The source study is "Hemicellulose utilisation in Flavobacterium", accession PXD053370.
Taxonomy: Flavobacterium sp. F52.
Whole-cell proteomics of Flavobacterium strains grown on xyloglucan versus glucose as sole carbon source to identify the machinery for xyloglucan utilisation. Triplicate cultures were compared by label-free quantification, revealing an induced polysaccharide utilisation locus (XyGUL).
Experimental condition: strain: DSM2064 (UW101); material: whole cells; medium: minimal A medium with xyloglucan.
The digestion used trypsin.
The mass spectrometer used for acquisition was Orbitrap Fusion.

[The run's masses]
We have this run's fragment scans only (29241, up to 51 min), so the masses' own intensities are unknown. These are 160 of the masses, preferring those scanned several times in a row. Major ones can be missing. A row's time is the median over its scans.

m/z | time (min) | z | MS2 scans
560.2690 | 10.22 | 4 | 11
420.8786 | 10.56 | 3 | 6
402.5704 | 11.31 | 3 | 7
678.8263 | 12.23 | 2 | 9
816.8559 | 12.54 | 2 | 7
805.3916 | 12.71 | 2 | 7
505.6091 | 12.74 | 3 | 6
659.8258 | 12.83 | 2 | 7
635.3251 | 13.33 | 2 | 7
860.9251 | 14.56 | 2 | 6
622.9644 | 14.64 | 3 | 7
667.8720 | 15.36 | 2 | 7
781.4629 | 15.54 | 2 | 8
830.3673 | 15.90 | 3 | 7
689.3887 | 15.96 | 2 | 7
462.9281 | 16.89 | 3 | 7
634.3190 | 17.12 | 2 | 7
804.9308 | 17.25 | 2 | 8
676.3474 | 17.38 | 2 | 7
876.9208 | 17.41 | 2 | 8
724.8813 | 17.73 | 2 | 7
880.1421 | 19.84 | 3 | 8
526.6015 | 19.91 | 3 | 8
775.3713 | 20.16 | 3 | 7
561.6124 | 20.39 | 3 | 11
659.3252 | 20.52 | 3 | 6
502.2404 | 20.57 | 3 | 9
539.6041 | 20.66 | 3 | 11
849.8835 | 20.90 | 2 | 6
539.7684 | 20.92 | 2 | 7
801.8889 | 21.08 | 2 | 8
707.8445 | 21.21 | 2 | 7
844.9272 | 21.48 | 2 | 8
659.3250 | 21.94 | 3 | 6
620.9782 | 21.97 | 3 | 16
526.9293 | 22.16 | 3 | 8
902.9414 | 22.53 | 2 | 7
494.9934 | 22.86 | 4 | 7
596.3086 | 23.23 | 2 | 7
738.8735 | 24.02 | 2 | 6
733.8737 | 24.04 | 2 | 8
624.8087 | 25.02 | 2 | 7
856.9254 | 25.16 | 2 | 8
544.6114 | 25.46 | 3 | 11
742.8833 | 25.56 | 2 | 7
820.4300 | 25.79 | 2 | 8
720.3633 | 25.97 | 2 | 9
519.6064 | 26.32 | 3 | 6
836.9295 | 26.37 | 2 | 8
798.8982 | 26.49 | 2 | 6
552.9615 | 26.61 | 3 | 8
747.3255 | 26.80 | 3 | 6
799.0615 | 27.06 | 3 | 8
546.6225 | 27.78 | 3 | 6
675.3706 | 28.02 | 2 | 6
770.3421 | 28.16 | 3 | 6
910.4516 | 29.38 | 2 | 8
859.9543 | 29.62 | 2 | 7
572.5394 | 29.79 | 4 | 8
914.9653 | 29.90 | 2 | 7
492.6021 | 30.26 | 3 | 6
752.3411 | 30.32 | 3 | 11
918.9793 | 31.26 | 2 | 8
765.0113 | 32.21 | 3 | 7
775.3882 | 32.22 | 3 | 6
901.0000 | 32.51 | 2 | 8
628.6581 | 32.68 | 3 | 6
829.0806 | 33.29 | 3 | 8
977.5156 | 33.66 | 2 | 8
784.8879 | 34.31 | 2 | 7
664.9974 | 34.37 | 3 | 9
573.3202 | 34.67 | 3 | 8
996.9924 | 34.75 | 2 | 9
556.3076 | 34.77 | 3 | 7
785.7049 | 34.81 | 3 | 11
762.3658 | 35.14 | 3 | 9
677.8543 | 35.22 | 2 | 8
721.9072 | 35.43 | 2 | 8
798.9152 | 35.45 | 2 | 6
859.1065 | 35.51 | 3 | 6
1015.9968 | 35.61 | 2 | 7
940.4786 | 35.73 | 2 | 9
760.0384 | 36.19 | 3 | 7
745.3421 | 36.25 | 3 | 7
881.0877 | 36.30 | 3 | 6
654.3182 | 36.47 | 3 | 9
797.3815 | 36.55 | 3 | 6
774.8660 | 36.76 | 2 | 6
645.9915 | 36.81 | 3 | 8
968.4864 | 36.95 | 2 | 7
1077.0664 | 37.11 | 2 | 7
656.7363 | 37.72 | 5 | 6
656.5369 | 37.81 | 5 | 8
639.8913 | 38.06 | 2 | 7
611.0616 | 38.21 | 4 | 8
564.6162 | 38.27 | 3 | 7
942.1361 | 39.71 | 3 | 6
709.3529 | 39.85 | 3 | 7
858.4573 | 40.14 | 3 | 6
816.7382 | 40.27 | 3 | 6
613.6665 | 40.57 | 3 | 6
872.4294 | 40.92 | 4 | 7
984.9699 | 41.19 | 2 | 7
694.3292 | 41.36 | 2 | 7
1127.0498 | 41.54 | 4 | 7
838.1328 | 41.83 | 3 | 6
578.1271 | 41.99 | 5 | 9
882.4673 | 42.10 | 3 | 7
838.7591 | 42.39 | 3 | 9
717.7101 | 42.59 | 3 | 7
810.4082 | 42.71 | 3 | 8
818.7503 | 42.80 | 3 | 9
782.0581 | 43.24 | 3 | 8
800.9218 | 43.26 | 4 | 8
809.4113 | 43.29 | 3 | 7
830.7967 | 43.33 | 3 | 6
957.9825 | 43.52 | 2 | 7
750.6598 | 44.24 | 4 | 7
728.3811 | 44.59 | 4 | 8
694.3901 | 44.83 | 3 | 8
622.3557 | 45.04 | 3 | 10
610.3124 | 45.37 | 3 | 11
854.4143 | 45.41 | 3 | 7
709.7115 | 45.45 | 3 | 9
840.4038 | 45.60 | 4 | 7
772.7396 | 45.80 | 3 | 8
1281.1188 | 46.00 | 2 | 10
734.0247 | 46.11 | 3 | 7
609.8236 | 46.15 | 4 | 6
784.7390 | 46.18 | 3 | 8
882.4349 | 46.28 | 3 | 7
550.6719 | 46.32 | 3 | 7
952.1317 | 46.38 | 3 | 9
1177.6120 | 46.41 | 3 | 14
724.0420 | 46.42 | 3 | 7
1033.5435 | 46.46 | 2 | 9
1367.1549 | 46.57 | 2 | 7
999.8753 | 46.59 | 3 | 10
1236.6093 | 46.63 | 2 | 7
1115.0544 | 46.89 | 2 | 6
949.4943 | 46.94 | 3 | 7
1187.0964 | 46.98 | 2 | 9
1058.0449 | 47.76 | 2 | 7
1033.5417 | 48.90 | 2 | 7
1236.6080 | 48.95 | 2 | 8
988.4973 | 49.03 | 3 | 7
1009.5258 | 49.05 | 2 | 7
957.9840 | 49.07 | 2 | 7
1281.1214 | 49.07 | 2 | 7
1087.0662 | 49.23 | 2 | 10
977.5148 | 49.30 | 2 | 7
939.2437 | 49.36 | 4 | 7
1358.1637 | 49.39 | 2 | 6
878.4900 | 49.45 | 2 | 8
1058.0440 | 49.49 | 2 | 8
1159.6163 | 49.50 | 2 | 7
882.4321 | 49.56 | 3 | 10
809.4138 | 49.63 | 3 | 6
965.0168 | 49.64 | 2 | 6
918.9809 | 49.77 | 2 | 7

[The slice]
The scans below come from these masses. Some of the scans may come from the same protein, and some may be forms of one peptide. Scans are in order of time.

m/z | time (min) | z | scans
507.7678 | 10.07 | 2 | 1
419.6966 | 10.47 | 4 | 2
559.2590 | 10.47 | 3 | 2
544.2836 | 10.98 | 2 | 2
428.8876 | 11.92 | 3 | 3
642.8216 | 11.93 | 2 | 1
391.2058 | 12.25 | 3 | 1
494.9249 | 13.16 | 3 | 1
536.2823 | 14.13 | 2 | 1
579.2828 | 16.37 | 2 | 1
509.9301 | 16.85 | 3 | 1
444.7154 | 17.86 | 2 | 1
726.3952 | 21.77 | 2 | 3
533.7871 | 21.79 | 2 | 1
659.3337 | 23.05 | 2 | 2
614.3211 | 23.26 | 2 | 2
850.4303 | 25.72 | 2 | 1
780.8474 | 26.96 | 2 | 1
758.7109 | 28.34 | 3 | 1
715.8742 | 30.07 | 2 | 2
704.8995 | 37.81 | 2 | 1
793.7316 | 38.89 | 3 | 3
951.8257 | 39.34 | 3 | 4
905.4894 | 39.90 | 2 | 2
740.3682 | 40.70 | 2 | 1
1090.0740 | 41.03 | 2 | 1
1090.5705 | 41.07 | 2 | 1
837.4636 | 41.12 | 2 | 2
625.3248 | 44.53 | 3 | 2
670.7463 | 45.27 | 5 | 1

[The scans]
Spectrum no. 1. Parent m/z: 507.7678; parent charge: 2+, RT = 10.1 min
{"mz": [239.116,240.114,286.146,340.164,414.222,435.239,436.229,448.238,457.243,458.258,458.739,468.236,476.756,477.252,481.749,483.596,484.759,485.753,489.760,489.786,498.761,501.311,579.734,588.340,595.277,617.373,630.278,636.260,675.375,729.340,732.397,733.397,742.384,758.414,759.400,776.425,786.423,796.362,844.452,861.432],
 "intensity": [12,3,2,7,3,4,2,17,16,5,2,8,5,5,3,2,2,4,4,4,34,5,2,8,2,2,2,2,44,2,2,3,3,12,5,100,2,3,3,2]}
Candidate peptides:
- THTSSVQVR | very high, 99%
Fragment matches: 776.43 is y7; 675.38 is y6; 498.76 is parent-18^2; 448.24 is y8-18^2; 457.24 is y8^2; 239.12 is b2; 758.41 is y7-18; 588.34 is y5; 340.16 is b3; 501.31 is y4; 759.40 is y7-17; 595.28 is b6-18

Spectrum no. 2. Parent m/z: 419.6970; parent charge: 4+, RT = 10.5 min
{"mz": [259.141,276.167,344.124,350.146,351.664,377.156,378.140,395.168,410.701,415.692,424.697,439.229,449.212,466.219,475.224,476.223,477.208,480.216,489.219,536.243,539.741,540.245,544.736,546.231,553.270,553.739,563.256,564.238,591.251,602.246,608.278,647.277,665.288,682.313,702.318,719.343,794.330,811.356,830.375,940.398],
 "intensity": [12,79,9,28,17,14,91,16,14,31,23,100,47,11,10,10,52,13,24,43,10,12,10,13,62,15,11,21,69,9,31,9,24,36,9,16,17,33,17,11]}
Candidate peptides:
- QEHVNKEEENYTR | very high, 99%
Fragment matches: 439.23 is y3; 378.14 is b3-17; 276.17 is y2; 591.25 is b5-17; 553.27 is y4; 477.21 is b4-17; 536.24 is y4-17; 682.31 is y5; 811.36 is y6; 608.28 is b5; 665.29 is y5-17; 489.22 is b8-17^2; 424.70 is b7-17^2; 794.33 is y6-17; 719.34 is b6-17; 395.17 is b3; 553.74 is b9-17^2; 377.16 is b3-18; 480.22 is internal-EHVN; 259.14 is y2-17; 940.40 is y7; 476.22 is b4-18

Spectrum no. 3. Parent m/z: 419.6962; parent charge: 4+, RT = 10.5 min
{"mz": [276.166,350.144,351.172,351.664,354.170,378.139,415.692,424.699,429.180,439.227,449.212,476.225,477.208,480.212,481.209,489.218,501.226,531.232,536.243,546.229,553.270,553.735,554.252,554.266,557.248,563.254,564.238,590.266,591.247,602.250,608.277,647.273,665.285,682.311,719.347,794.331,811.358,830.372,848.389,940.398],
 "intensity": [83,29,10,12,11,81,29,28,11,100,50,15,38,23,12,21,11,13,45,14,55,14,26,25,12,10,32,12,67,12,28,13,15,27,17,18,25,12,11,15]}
Same precursor as scan 2 and at about the same time. Recurring here: that scan's b5, y2, y3, y4, y5, y6 and y7.
Candidate peptides:
- QEHVNKEEENYTR | very high, 99%
Fragment matches: 439.23 is y3; 276.17 is y2; 378.14 is b3-17; 591.25 is b5-17; 553.27 is y4; 536.24 is y4-17; 477.21 is b4-17; 424.70 is b7-17^2; 608.28 is b5; 682.31 is y5; 811.36 is y6; 489.22 is b8-17^2; 794.33 is y6-17; 719.35 is b6-17; 665.29 is y5-17; 476.23 is b4-18; 940.40 is y7; 553.74 is b9-17^2; 590.27 is b5-18; 501.23 is b12^3; 848.39 is b7-17

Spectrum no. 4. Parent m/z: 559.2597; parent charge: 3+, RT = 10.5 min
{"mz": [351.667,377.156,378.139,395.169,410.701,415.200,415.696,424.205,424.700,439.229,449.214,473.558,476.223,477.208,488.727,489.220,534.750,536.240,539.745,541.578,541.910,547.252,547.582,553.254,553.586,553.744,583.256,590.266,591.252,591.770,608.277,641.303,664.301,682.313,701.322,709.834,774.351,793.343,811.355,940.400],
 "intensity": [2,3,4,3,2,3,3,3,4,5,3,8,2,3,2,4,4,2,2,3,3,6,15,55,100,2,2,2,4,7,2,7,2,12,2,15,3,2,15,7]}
Same neutral mass as scan 3, at another charge and at about the same time. Shared peaks include scan 3's b5, y3, y5, y6 and y7.
Candidate peptides:
- QEHVNKEEENYTR | very high, 99%
Fragment matches: 553.59 is parent-17^3; 553.25 is parent-18^3; 709.83 is y11^2; 811.36 is y6; 682.31 is y5; 473.56 is y11^3; 940.40 is y7; 591.77 is y9^2; 641.30 is y10^2; 439.23 is y3; 378.14 is b3-17; 591.25 is b5-17; 489.22 is b8-17^2; 424.70 is b7-17^2; 534.75 is y8^2; 424.21 is b7-18^2; 477.21 is b4-17; 395.17 is b3; 377.16 is b3-18; 774.35 is y12^2; 701.32 is y11-17^2; 488.73 is b8-18^2; 793.34 is y6-18; 590.27 is b5-18; 608.28 is b5; 553.74 is b9-17^2; 536.24 is y4-17; 664.30 is y5-18; 583.26 is y9-17^2; 476.22 is b4-18

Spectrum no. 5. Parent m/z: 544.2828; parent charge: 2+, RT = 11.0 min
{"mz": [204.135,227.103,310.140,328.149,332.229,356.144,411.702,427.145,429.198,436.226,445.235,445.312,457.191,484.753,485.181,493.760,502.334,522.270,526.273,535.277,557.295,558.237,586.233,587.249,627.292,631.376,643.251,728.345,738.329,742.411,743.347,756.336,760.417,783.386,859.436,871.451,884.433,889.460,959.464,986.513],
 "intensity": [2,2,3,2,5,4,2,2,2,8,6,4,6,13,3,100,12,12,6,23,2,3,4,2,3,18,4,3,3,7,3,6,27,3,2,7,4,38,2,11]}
Candidate peptides:
- TPEEEGLKGK | very high, 99%
Fragment matches: 493.76 is y9^2; 889.46 is y8; 760.42 is y7; 535.28 is parent-18^2; 631.38 is y6; 484.75 is y9-18^2; 502.33 is y5; 986.51 is y9; 436.23 is y8-18^2; 742.41 is y7-18; 871.45 is y8-18; 457.19 is b4; 445.24 is y8^2; 756.34 is b7; 332.23 is y3; 643.25 is b6; 884.43 is b8; 445.31 is y4; 586.23 is b5; 356.14 is internal-PEE; 728.35 is a7; 310.14 is b3-18; 738.33 is b7-18; 558.24 is a5; 227.10 is internal-PE; 204.14 is y2; 429.20 is a4; 328.15 is b3

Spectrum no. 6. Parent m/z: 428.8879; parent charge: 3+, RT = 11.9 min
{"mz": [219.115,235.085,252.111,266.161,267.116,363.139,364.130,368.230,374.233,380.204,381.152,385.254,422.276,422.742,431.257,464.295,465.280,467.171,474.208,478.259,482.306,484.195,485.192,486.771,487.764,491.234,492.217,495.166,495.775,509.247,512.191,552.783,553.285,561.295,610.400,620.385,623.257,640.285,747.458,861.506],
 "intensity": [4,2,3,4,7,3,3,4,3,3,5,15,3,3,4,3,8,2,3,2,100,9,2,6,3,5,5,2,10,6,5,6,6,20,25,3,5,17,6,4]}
Candidate peptides:
- YMENHKPPIR | very high, 99%
Fragment matches: 482.31 is y4; 610.40 is y5; 561.30 is y9^2; 385.25 is y3; 495.78 is y8^2; 465.28 is y4-17; 267.12 is a2; 747.46 is y6; 486.77 is y8-18^2; 509.25 is internal-ENHK; 553.29 is y9-17^2 13C; 552.78 is y9-17^2; 512.19 is internal-MENH; 381.15 is internal-ENH; 368.23 is y3-17; 266.16 is internal-HK; 861.51 is y7; 431.26 is y7^2; 380.20 is internal-NHK; 374.23 is y6^2; 363.14 is internal-ENH-18; 464.30 is y4-18; 422.74 is y7-17^2

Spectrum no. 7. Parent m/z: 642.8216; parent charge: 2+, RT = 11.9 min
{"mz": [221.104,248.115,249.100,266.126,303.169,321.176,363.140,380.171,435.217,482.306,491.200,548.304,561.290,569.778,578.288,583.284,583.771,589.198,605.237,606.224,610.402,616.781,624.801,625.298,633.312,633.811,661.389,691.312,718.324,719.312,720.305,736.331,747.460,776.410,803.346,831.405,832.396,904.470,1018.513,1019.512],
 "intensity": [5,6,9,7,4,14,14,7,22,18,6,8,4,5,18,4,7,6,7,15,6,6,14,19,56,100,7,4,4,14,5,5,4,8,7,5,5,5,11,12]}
Candidate peptides:
- QHNQDLINSSK selected as M+1 | high, 90%
Fragment matches: 633.81 is parent-17^2; 633.31 is parent-18^2; 435.22 is y4; 578.29 is y10^2; 606.22 is b5-17; 363.14 is b3-17; 321.18 is y3; 719.31 is b6-17; 1019.51 is y9 13C; 1018.51 is y9; 249.10 is b2-17; 548.30 is y5; 776.41 is y7; 605.24 is b5-18; 380.17 is b3; 266.13 is b2; 661.39 is y6; 248.12 is b2-18; 491.20 is b4-17; 831.41 is b7-18; 736.33 is b6; 832.40 is b7-17; 904.47 is y8; 569.78 is y10-17^2; 303.17 is y3-18; 718.32 is b6-18

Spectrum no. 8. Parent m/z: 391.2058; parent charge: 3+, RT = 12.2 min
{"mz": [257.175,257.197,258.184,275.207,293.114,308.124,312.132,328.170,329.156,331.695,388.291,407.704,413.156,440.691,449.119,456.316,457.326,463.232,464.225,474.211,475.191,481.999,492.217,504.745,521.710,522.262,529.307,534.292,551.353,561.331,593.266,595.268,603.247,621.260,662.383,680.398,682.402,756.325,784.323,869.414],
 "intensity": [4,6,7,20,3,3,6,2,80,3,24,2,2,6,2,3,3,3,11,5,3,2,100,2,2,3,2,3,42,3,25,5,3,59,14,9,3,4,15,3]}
Candidate peptides:
- RGDYEYIKK | very high, 99%
Fragment matches: 492.22 is b4; 329.16 is b3; 621.26 is b5; 551.35 is y4; 593.27 is a5; 388.29 is y3; 275.21 is y2; 784.32 is b6; 662.38 is y5-18; 464.23 is a4; 680.40 is y5; 312.13 is b3-17; 257.20 is y2-18; 440.69 is b7-17^2; 474.21 is b4-18; 756.33 is a6; 475.19 is b4-17; 603.25 is b5-18; 331.70 is y5-18^2; 293.11 is internal-YE; 534.29 is internal-EYIK; 504.75 is b8-17^2

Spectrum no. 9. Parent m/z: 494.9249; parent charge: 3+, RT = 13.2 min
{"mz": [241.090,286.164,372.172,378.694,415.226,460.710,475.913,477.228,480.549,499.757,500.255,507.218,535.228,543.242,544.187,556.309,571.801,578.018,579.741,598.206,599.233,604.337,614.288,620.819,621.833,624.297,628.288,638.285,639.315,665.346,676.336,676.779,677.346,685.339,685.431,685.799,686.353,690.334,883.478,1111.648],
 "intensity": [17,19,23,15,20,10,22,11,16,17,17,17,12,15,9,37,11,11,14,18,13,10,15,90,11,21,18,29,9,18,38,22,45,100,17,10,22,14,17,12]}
Candidate peptides:
- IEELYKSEESKK | high, 90%
Fragment matches: 685.34 is y11^2; 620.82 is y10^2; 676.34 is y11-18^2; 372.17 is b3; 499.76 is y8^2; 500.26 is y8^2 13C

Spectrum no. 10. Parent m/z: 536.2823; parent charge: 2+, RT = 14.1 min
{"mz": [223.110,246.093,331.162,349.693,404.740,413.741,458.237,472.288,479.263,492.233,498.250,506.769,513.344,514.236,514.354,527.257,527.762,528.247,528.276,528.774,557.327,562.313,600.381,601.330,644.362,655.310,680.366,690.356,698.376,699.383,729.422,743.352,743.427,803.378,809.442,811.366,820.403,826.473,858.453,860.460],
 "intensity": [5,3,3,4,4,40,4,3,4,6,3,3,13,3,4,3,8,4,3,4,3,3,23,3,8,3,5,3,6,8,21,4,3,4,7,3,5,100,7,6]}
Candidate peptides:
- NMPESPIRK | very high, 99%
Fragment matches: 826.47 is y7; 413.74 is y7^2; 600.38 is y5; 729.42 is y6; 513.34 is y4; 527.76 is parent-17^2; 809.44 is y7-17; 680.37 is internal-PESPIR; 479.26 is y8^2; 404.74 is y7-18^2; 246.09 is b2

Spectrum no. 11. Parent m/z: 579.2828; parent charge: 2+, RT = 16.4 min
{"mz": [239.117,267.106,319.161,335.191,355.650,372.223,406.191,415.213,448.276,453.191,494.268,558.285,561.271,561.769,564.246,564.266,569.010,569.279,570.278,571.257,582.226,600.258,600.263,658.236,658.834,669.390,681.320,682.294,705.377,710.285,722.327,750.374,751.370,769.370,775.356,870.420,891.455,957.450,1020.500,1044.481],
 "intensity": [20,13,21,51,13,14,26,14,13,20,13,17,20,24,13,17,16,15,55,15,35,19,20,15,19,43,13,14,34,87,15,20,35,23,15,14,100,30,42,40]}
Candidate peptides:
- HEWEQLSTK | very high, 99%
Fragment matches: 891.46 is y7; 710.29 is b5; 570.28 is parent-18^2; 335.19 is y3; 1020.50 is y8; 582.23 is b4; 705.38 is y6; 453.19 is b3; 239.12 is a2; 682.29 is a5; 267.11 is b2; 355.65 is b5^2; 448.28 is y4

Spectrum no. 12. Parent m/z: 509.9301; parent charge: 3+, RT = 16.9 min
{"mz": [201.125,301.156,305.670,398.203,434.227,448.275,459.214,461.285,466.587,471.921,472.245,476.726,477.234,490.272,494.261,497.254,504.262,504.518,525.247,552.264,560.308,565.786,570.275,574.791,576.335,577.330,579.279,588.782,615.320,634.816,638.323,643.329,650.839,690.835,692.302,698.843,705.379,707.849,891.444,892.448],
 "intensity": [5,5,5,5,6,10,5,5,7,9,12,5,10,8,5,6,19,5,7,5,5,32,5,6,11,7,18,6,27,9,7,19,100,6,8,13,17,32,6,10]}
Relative to scan 11, the neutral mass is about 370.22 Da heavier. The peaks in common include scan 11's y4, y6 and y7.
Candidate peptides:
- LEKHEWEQLSTK | very high, 99%
Fragment matches: 707.85 is y11^2; 504.26 is parent-17^3; 643.33 is y10^2; 579.28 is y9^2; 705.38 is y6; 698.84 is y11-18^2; 576.34 is y5; 448.28 is y4; 634.82 is y10-17^2; 490.27 is b4-18; 891.44 is y7; 588.78 is b9-17^2; 570.28 is y9-18^2; 476.73 is b7^2

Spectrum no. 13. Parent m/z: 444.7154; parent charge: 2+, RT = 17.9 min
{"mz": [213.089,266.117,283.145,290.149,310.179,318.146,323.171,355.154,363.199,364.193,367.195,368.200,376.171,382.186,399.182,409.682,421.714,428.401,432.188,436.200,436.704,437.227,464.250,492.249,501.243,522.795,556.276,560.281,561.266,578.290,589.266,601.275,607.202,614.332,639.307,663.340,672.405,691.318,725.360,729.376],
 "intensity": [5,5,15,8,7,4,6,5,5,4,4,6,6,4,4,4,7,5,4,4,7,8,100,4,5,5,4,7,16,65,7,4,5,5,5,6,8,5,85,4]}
Candidate peptides:
- YFNPGYK | very high, 99%
Fragment matches: 464.25 is y4; 725.36 is y6; 578.29 is y5; 561.27 is y5-17; 283.15 is a2; 310.18 is y2; 318.15 is internal-PGY; 432.19 is internal-NPGY; 436.20 is parent-17^2; 367.20 is y3

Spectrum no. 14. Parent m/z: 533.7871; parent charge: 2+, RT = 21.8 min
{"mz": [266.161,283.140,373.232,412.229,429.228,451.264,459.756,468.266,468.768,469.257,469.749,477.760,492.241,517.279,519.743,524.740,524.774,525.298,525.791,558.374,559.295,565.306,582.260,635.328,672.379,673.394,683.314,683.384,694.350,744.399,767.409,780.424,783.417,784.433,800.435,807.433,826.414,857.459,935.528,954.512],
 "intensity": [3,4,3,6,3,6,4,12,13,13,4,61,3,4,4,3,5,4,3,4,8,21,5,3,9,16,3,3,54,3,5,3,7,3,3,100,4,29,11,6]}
Candidate peptides:
- MKIENYIR | very high, 99%
Fragment matches: 807.43 is y6; 694.35 is y5; 565.31 is y4; 468.77 is y7^2 13C; 468.27 is y7^2; 935.53 is y7; 451.26 is y3; 459.76 is y7-17^2
Further peaks fit a co-eluting peptide: LPGQLFQHK, 2+, precursor 534.30. Ions: 412.23 is y3; 559.30 is y4; 672.38 is y5; 784.43 is b7; 800.44 is y6; 857.46 is y7; 954.51 is y8

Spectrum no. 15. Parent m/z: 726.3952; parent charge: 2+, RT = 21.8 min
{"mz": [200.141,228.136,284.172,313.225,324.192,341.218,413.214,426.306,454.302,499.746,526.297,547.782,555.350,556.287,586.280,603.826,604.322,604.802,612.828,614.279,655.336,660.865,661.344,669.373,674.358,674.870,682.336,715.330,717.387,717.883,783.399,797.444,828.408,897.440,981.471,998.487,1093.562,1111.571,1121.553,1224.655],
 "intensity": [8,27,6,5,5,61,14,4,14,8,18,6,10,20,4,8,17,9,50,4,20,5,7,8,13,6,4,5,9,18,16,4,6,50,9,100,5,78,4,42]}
Candidate peptides:
- NIILTNQEIEHK | very high, 99%
Fragment matches: 998.49 is y8; 1111.57 is y9; 341.22 is b3; 897.44 is y7; 612.83 is y10^2; 1224.66 is y10; 228.14 is b2; 556.29 is y9^2; 655.34 is y5; 526.30 is y4; 717.88 is parent-17^2; 604.32 is y10-17^2; 783.40 is y6; 413.21 is y3; 454.30 is b4; 555.35 is b5; 717.39 is parent-18^2; 981.47 is y8-17; 669.37 is y11^2; 603.83 is y10-18^2; 200.14 is a2; 499.75 is y8^2; 547.78 is y9-17^2; 284.17 is y2; 1093.56 is y9-18; 324.19 is b3-17; 660.87 is y11-17^2; 313.23 is a3; 797.44 is b7; 426.31 is a4

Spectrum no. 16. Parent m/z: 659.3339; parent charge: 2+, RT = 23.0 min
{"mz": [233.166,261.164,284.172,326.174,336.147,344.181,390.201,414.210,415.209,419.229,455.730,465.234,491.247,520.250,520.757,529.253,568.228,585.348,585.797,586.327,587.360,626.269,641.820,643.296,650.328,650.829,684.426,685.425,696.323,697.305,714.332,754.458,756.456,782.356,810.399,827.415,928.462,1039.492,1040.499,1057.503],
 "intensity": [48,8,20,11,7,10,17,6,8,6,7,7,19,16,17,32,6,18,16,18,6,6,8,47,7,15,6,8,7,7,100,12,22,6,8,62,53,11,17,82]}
Candidate peptides:
- FIETLANNMHK | very high, 99%
Fragment matches: 714.33 is y6; 1057.50 is y9; 827.42 is y7; 928.46 is y8; 233.17 is a2; 643.30 is y5; 529.25 is y4; 284.17 is y2; 491.25 is b4; 390.20 is b3; 520.76 is y9-18^2 13C; 520.25 is y9-18^2; 585.80 is y10^2; 1039.49 is y9-18; 344.18 is internal-IET; 415.21 is y3; 455.73 is y8-18^2; 697.31 is y6-17; 650.33 is parent-18^2; 626.27 is y5-17; 414.21 is y7^2

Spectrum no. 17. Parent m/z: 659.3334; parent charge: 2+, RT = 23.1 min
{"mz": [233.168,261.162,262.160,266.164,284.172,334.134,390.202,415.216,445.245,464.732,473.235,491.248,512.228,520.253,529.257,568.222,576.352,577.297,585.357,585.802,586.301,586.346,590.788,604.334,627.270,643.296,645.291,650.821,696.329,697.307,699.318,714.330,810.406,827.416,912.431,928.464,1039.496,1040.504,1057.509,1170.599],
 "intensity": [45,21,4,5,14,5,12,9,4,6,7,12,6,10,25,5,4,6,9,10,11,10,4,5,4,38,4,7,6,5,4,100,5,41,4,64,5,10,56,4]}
The same precursor as scan 16 and at about the same time. Recurring here: that scan's y3, y4, y5, y6, y7, y8, y9 and y10^2.
Candidate peptides:
- FIETLANNMHK | very high, 99%
Fragment matches: 714.33 is y6; 928.46 is y8; 1057.51 is y9; 233.17 is a2; 827.42 is y7; 643.30 is y5; 529.26 is y4; 261.16 is b2; 284.17 is y2; 491.25 is b4; 390.20 is b3; 586.30 is y10^2 13C; 520.25 is y9-18^2; 585.80 is y10^2; 415.22 is y3; 650.82 is parent-17^2; 473.24 is b4-18; 464.73 is y8^2; 577.30 is y10-17^2; 512.23 is y4-17; 604.33 is b5; 697.31 is y6-17; 1039.50 is y9-18; 810.41 is y7-17; 1170.60 is y10

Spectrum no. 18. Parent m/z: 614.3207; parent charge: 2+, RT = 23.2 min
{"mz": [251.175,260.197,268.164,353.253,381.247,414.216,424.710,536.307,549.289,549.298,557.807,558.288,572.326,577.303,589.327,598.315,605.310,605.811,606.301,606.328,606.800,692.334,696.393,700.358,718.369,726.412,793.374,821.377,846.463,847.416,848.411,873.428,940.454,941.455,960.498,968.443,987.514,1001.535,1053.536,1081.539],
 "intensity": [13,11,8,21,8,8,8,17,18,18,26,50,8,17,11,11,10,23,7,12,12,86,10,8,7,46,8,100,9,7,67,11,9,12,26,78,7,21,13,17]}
Candidate peptides:
- RSVYADEFIK | very high, 99%
Fragment matches: 821.38 is b7; 692.33 is b6; 968.44 is b8; 605.81 is parent-17^2; 536.31 is y4; 1081.54 is b9; 577.30 is b5; 1053.54 is y9-18; 260.20 is y2; 605.31 is parent-18^2; 940.45 is a8

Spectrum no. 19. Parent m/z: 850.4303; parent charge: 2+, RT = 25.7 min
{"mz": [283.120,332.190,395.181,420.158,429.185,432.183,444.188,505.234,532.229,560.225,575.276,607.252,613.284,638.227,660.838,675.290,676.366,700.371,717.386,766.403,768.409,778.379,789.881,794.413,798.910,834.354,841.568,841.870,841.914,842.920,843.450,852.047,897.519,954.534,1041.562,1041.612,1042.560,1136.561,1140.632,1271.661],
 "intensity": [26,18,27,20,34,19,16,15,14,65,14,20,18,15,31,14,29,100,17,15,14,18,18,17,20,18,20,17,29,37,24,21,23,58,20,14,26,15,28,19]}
Candidate peptides:
- NWQMVSGGSVHTVAVK | high, 90%
Fragment matches: 700.37 is y14^2; 560.23 is b4; 954.53 is y10; 429.19 is b3; 841.91 is parent-17^2; 1140.63 is y12; 283.12 is b2-18; 897.52 is y9; 1041.56 is y11; 1271.66 is y13; 532.23 is a4

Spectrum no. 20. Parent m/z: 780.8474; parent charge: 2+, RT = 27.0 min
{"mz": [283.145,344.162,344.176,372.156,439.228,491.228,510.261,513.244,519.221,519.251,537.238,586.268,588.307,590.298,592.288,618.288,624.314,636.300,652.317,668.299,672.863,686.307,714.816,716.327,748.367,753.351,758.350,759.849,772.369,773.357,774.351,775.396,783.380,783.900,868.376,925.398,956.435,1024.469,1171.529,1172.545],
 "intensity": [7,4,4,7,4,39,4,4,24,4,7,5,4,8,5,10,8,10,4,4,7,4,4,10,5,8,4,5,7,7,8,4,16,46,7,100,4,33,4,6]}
Candidate peptides:
- EPYFVGDENATYR | very high, 99%
Fragment matches: 925.40 is y8; 1024.47 is y9; 519.22 is b4-18; 618.29 is b5-18; 716.33 is y12^2; 636.30 is b5; 753.35 is y6; 624.31 is y5; 868.38 is y7; 537.24 is b4; 372.16 is b3-18; 586.27 is y10^2; 510.26 is y4; 1171.53 is y10; 439.23 is y3

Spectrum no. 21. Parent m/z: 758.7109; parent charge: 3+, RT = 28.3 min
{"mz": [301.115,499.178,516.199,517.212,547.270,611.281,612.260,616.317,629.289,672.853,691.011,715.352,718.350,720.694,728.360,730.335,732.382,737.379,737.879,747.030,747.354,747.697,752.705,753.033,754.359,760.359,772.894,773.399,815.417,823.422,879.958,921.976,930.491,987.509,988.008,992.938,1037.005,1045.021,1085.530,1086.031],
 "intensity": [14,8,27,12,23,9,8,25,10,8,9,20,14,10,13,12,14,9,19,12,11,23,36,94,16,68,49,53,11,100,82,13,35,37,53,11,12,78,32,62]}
Candidate peptides:
- NADNTLTAEISGNLQGKPSSEK | very high, 99%
Fragment matches: 823.42 is y16^2; 753.03 is parent-17^3; 879.96 is y17^2; 1045.02 is y20^2; 773.40 is y15^2 13C; 988.01 is y19^2 13C; 772.89 is y15^2; 987.51 is y19^2; 752.71 is parent-18^3; 930.49 is y18^2; 516.20 is b5; 616.32 is y12^2; 547.27 is y5; 715.35 is y7-17; 301.12 is b3; 732.38 is y7; 921.98 is y18-17^2; 730.34 is b7; 629.29 is b6; 720.69 is y21^3; 737.38 is y14^2; 611.28 is b6-18; 499.18 is b5-17; 612.26 is b6-17; 672.85 is y13^2

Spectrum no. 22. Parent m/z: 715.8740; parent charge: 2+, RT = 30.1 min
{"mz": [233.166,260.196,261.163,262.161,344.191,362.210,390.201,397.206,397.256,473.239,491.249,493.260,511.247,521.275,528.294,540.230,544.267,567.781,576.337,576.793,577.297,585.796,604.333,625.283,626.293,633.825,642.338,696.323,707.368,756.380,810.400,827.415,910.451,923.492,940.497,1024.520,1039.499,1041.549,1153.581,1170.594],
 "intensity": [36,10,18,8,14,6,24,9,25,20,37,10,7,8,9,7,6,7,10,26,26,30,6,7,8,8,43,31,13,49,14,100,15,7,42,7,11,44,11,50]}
Compared with scan 16, the neutral mass is about 113.08 Da heavier. Shared peaks include scan 16's b3 and b4. Shifted by that mass: scan 16's y2 to 397.26 (y3 here), y3 to 528.29 (y4 here), y4 to 642.34 (y5 here), y5 to 756.38 (y6 here), y6 to 827.42 (y7 here).
Candidate peptides:
- FIETLANNMHKL | very high, 99%
Fragment matches: 827.42 is y7; 1170.59 is y10; 756.38 is y6; 1041.55 is y9; 642.34 is y5; 940.50 is y8; 491.25 is b4; 233.17 is a2; 585.80 is y10^2; 577.30 is y10-18^2 13C; 576.79 is y10-18^2; 397.26 is y3; 390.20 is b3; 473.24 is b4-18; 261.16 is b2; 810.40 is y7-17; 707.37 is parent-17^2; 260.20 is y2; 576.34 is a5; 528.29 is y4; 633.83 is y11-17^2; 521.28 is y9^2; 1024.52 is y9-17; 362.21 is a3; 604.33 is b5

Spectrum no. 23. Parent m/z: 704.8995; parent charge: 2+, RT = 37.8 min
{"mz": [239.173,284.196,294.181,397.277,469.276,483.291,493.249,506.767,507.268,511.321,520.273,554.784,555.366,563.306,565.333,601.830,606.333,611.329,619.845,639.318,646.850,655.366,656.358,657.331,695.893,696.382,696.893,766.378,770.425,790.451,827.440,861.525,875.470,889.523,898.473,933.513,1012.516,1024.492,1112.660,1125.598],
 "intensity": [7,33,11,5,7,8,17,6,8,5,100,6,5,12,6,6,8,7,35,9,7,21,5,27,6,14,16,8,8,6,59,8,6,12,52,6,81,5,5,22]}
Candidate peptides:
- VALLNAGLHPEFK | very high, 99%
Fragment matches: 520.27 is y4; 1012.52 is y9; 827.44 is y7; 898.47 is y8; 619.85 is y11^2; 284.20 is b3; 657.33 is y5; 1125.60 is y10; 655.37 is y12^2; 696.38 is parent-17^2; 563.31 is y10^2; 889.52 is b9; 294.18 is y2; 639.32 is y5-18; 861.53 is a9; 770.43 is y6; 507.27 is y9^2 13C; 646.85 is y12-17^2; 611.33 is y11-17^2; 554.78 is y10-17^2; 506.77 is y9^2; 565.33 is b6-17; 695.89 is parent-18^2; 397.28 is b4; 511.32 is b5

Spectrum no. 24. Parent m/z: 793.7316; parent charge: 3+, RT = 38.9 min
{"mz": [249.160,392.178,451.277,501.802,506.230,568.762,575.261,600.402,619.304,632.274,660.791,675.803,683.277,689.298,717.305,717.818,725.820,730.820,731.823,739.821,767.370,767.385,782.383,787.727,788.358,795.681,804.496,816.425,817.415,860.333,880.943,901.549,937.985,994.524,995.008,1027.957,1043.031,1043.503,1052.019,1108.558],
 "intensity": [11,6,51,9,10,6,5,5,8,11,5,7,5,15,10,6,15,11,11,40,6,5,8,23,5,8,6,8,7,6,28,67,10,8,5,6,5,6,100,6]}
Candidate peptides:
- YIDNIEDREDGGTPGFLQVIK | very high, 99%
Fragment matches: 1052.02 is y19^2; 901.55 is y8; 451.28 is y8^2; 739.82 is b13^2; 880.94 is y16^2; 787.73 is parent-18^3; 689.30 is b12^2; 249.16 is a2; 632.27 is b10^2; 730.82 is b13-18^2; 506.23 is b4; 501.80 is y9^2; 994.52 is y18^2; 619.30 is b5; 816.43 is y15^2; 804.50 is y7; 1043.50 is y19-17^2; 1108.56 is y20^2; 392.18 is b3; 600.40 is y5; 1043.03 is y19-18^2; 660.79 is b11^2; 788.36 is b14^2

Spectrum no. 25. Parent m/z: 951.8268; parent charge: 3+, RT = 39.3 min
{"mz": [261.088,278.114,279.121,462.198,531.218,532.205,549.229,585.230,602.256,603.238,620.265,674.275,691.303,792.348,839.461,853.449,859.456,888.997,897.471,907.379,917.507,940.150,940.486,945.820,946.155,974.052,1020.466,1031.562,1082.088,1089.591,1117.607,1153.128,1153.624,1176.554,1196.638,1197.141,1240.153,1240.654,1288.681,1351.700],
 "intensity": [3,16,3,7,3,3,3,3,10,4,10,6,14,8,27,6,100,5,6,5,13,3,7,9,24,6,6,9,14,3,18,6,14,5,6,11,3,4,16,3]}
Candidate peptides:
- YNPSSAATDLGVPYVTKPEGALLAQYK | high, 90%
Fragment matches: 859.46 is y25^3; 839.46 is y15^2; 946.16 is parent-17^3; 1117.61 is y21^2; 278.11 is b2; 1288.68 is y25^2; 1082.09 is y20^2; 1153.62 is y22^2 13C; 691.30 is b7; 917.51 is y17^2; 1197.14 is y23^2 13C; 620.27 is b6; 602.26 is b6-18; 945.82 is parent-18^3; 1031.56 is y19^2; 792.35 is b8; 462.20 is b4; 1153.13 is y22^2; 974.05 is y18^2; 1196.64 is y23^2; 1020.47 is b10; 674.28 is b7-17; 897.47 is y26^3; 889.00 is y16^2; 1176.55 is b12; 907.38 is b9; 1240.65 is y24^2 13C; 603.24 is b6-17; 1089.59 is y10; 261.09 is b2-17; 549.23 is b5; 532.21 is b5-17; 531.22 is b5-18; 1240.15 is y24^2

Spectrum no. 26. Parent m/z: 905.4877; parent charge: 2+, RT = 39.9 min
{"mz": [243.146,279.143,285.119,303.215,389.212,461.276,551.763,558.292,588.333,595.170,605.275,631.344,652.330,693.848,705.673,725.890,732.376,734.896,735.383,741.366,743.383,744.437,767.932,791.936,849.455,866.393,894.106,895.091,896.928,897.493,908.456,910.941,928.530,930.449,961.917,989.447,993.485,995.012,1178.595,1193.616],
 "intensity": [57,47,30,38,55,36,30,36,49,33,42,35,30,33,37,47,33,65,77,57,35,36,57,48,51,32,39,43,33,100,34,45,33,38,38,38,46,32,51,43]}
Candidate peptides:
- EVIFKDDLETIFGKR | high, 90%
Fragment matches: 734.90 is y12^2; 725.89 is b12^2; 1193.62 is y10; 303.22 is y2

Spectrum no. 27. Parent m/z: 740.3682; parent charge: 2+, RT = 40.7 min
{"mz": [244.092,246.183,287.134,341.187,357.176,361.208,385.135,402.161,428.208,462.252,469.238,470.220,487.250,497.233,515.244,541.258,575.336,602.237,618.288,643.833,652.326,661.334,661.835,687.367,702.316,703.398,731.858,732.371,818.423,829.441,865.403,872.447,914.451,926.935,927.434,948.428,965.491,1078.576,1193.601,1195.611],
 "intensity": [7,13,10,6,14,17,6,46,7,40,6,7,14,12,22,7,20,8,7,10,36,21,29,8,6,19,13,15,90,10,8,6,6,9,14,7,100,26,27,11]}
Candidate peptides:
- SAQDLFDQLTDVK | very high, 99%
Fragment matches: 965.49 is y8; 818.42 is y7; 402.16 is b4; 462.25 is y4; 652.33 is y11-18^2; 661.84 is y11^2 13C; 1193.60 is y10; 1078.58 is y9; 515.24 is b5; 661.33 is y11^2; 575.34 is y5; 703.40 is y6; 361.21 is y3; 487.25 is a5; 357.18 is internal-QDL; 731.86 is parent-17^2; 246.18 is y2; 497.23 is b5-18; 287.13 is b3; 244.09 is internal-QD; 385.14 is b4-17

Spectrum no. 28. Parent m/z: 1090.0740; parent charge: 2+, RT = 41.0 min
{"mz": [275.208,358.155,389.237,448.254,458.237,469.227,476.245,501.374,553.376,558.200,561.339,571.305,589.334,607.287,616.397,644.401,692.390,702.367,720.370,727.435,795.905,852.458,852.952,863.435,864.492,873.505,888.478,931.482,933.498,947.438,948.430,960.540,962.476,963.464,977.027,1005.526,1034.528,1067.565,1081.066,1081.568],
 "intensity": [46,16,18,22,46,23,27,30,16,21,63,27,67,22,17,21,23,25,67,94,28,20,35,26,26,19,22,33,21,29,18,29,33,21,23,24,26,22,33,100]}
Candidate peptides:
- GIFSALMGNAGTVSQEDLLKK | very high, 99%
Fragment matches: 1081.57 is parent-17^2; 727.44 is y6-18; 720.37 is b7; 589.33 is b6; 561.34 is a6; 458.24 is b5-18; 275.21 is y2; 852.95 is y16^2 13C; 962.48 is b10; 931.48 is y18^2; 1081.07 is parent-18^2; 501.37 is y4; 960.54 is y8; 795.91 is y15^2; 476.25 is b5; 702.37 is b7-18; 448.25 is a5; 852.46 is y16^2; 873.51 is y7; 616.40 is y5

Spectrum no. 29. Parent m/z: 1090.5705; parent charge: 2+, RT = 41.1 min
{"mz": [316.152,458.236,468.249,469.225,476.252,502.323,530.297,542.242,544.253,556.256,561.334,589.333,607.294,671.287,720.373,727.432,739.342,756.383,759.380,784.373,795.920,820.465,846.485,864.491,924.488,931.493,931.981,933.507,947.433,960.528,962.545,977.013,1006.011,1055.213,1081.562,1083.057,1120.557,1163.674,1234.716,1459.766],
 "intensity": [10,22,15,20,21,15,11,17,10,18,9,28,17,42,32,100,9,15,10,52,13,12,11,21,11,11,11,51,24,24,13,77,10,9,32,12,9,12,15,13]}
Candidate peptides:
- GIFSALMGNAGTVSQEDLLKK selected as M+1 | high, 85%
Fragment matches: 727.43 is y6-18; 720.37 is b7; 1081.56 is parent-17^2; 589.33 is b6; 960.53 is y8; 458.24 is b5-18; 476.25 is b5; 795.92 is y15^2; 1459.77 is y14; 931.49 is y18^2; 759.38 is b8-18; 1120.56 is b12

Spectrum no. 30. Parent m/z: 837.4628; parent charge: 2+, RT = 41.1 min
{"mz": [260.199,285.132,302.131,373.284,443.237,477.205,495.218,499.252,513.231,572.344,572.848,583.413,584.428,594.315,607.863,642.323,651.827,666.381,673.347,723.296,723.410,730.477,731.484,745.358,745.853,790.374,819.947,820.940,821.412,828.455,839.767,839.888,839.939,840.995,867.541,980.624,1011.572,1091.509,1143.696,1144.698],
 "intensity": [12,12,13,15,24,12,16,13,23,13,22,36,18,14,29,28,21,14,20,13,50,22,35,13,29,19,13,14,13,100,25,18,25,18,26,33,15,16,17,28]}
Candidate peptides:
- EVNSTYIHFPLLLK | very high, 99%
Fragment matches: 828.46 is parent-18^2; 723.41 is y12^2; 583.41 is y5; 980.62 is y8; 642.32 is b11-18^2; 867.54 is y7; 513.23 is b5-18; 730.48 is y6; 790.37 is b7-17; 1143.70 is y9; 1091.51 is b9; 373.28 is y3; 666.38 is y11^2; 572.34 is y9^2; 260.20 is y2; 285.13 is internal-HF

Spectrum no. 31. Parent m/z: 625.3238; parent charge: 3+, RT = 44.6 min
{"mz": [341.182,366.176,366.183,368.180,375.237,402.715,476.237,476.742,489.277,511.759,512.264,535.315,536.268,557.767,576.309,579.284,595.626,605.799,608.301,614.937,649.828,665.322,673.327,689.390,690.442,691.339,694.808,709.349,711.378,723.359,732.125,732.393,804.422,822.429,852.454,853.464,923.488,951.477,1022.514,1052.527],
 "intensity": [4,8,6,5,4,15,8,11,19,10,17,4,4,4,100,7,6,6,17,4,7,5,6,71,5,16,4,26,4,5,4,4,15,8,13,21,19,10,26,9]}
Candidate peptides:
- EHVLETLEAYISNLSR | very high, 99%
Fragment matches: 576.31 is y5; 689.39 is y6; 1022.51 is b9; 709.35 is b6; 489.28 is y4; 923.49 is y8; 608.30 is b5; 691.34 is b6-18; 804.42 is y14^2; 402.72 is b7-18^2; 852.45 is y7; 951.48 is b8; 511.76 is b9^2; 1052.53 is y9; 476.24 is b8^2; 366.18 is b3; 822.43 is b7; 649.83 is b11^2; 375.24 is y3

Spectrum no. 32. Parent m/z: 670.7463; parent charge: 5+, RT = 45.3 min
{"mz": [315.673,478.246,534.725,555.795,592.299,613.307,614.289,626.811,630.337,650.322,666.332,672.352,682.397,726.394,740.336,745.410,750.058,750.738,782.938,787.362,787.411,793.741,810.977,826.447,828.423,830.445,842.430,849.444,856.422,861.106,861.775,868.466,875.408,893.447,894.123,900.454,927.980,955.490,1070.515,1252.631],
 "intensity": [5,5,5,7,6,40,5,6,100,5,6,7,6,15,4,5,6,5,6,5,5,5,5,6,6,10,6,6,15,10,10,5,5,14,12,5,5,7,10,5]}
Candidate peptides:
- LTTIDQPGFEMGHTAVSILIDEIADIKEHR | high, 90%
Fragment matches: 613.31 is y10^2; 726.39 is y12^2; 893.45 is y24^3; 861.11 is y23^3; 555.80 is y9^2; 955.49 is b9-18; 672.35 is b6; 682.40 is y5; 826.45 is y14^2; 782.94 is y13^2; 750.06 is y20^3; 868.47 is y7

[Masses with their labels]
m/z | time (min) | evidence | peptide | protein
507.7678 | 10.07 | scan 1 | THTSSVQVR | pheS
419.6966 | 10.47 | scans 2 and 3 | QEHVNKEEENYTR | -
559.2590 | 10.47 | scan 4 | QEHVNKEEENYTR | -
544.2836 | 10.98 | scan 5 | TPEEEGLKGK | Protein TonB (A0ABY0M3P1)
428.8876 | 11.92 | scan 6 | YMENHKPPIR | pheS
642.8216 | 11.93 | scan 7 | QHNQDLINSSK selected as M+1 | motB
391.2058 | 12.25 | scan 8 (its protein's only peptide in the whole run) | RGDYEYIKK | Alpha/beta hydrolase (A0AAI8CGT9) (rests on one peptide)
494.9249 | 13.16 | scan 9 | IEELYKSEESKK | -
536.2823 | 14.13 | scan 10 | NMPESPIRK | aspC
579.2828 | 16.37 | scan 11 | HEWEQLSTK | Replicative DNA helicase (A0A444VVP9)
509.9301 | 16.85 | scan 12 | LEKHEWEQLSTK | Replicative DNA helicase (A0A444VVP9)
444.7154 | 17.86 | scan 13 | YFNPGYK | -
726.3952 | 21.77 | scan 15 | NIILTNQEIEHK | -
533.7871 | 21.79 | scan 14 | MKIENYIR | apt
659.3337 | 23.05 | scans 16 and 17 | FIETLANNMHK | Orotate phosphoribosyltransferase (A0AAC9GGD3)
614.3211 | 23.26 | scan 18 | RSVYADEFIK | -
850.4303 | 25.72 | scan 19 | NWQMVSGGSVHTVAVK | -
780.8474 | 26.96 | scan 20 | EPYFVGDENATYR | -
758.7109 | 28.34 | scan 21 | NADNTLTAEISGNLQGKPSSEK | -
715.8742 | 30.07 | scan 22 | FIETLANNMHKL | Orotate phosphoribosyltransferase (A0AAC9GGD3)
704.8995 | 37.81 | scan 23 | VALLNAGLHPEFK | -
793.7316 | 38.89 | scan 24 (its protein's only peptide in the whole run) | YIDNIEDREDGGTPGFLQVIK | Cysteine desulfurase (A0AAC9D525) (rests on one peptide)
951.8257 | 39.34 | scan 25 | YNPSSAATDLGVPYVTKPEGALLAQYK | -
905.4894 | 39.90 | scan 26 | EVIFKDDLETIFGKR | -
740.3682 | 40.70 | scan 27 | SAQDLFDQLTDVK | Orotate phosphoribosyltransferase (A0AAC9GGD3)
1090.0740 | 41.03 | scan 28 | GIFSALMGNAGTVSQEDLLKK | -
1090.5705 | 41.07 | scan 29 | GIFSALMGNAGTVSQEDLLKK selected as M+1 | -
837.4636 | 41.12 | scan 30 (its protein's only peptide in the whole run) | EVNSTYIHFPLLLK | PorT protein (A0A444W348) (rests on one peptide)
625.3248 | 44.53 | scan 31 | EHVLETLEAYISNLSR | -
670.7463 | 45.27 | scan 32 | LTTIDQPGFEMGHTAVSILIDEIADIKEHR | -

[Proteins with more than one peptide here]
- Scans 1 and 6: 2 peptides of Phenylalanine--tRNA ligase alpha subunit (pheS, A0A1G5CGS0, Flavobacterium anhuiense). These scans cover residues 166-184 of its 339 residues.
- Scans 11 and 12: 2 peptides of Replicative DNA helicase (NU08_3304, A0A444VVP9, Flavobacterium anhuiense). These scans cover residues 283-294 of its 514 residues.
- Scans 16, 17, 22 and 27: 3 peptides of Orotate phosphoribosyltransferase (BB050_00042, A0AAC9GGD3, Flavobacterium anhuiense). These scans cover residues 13-25 and 119-130 of its 130 residues.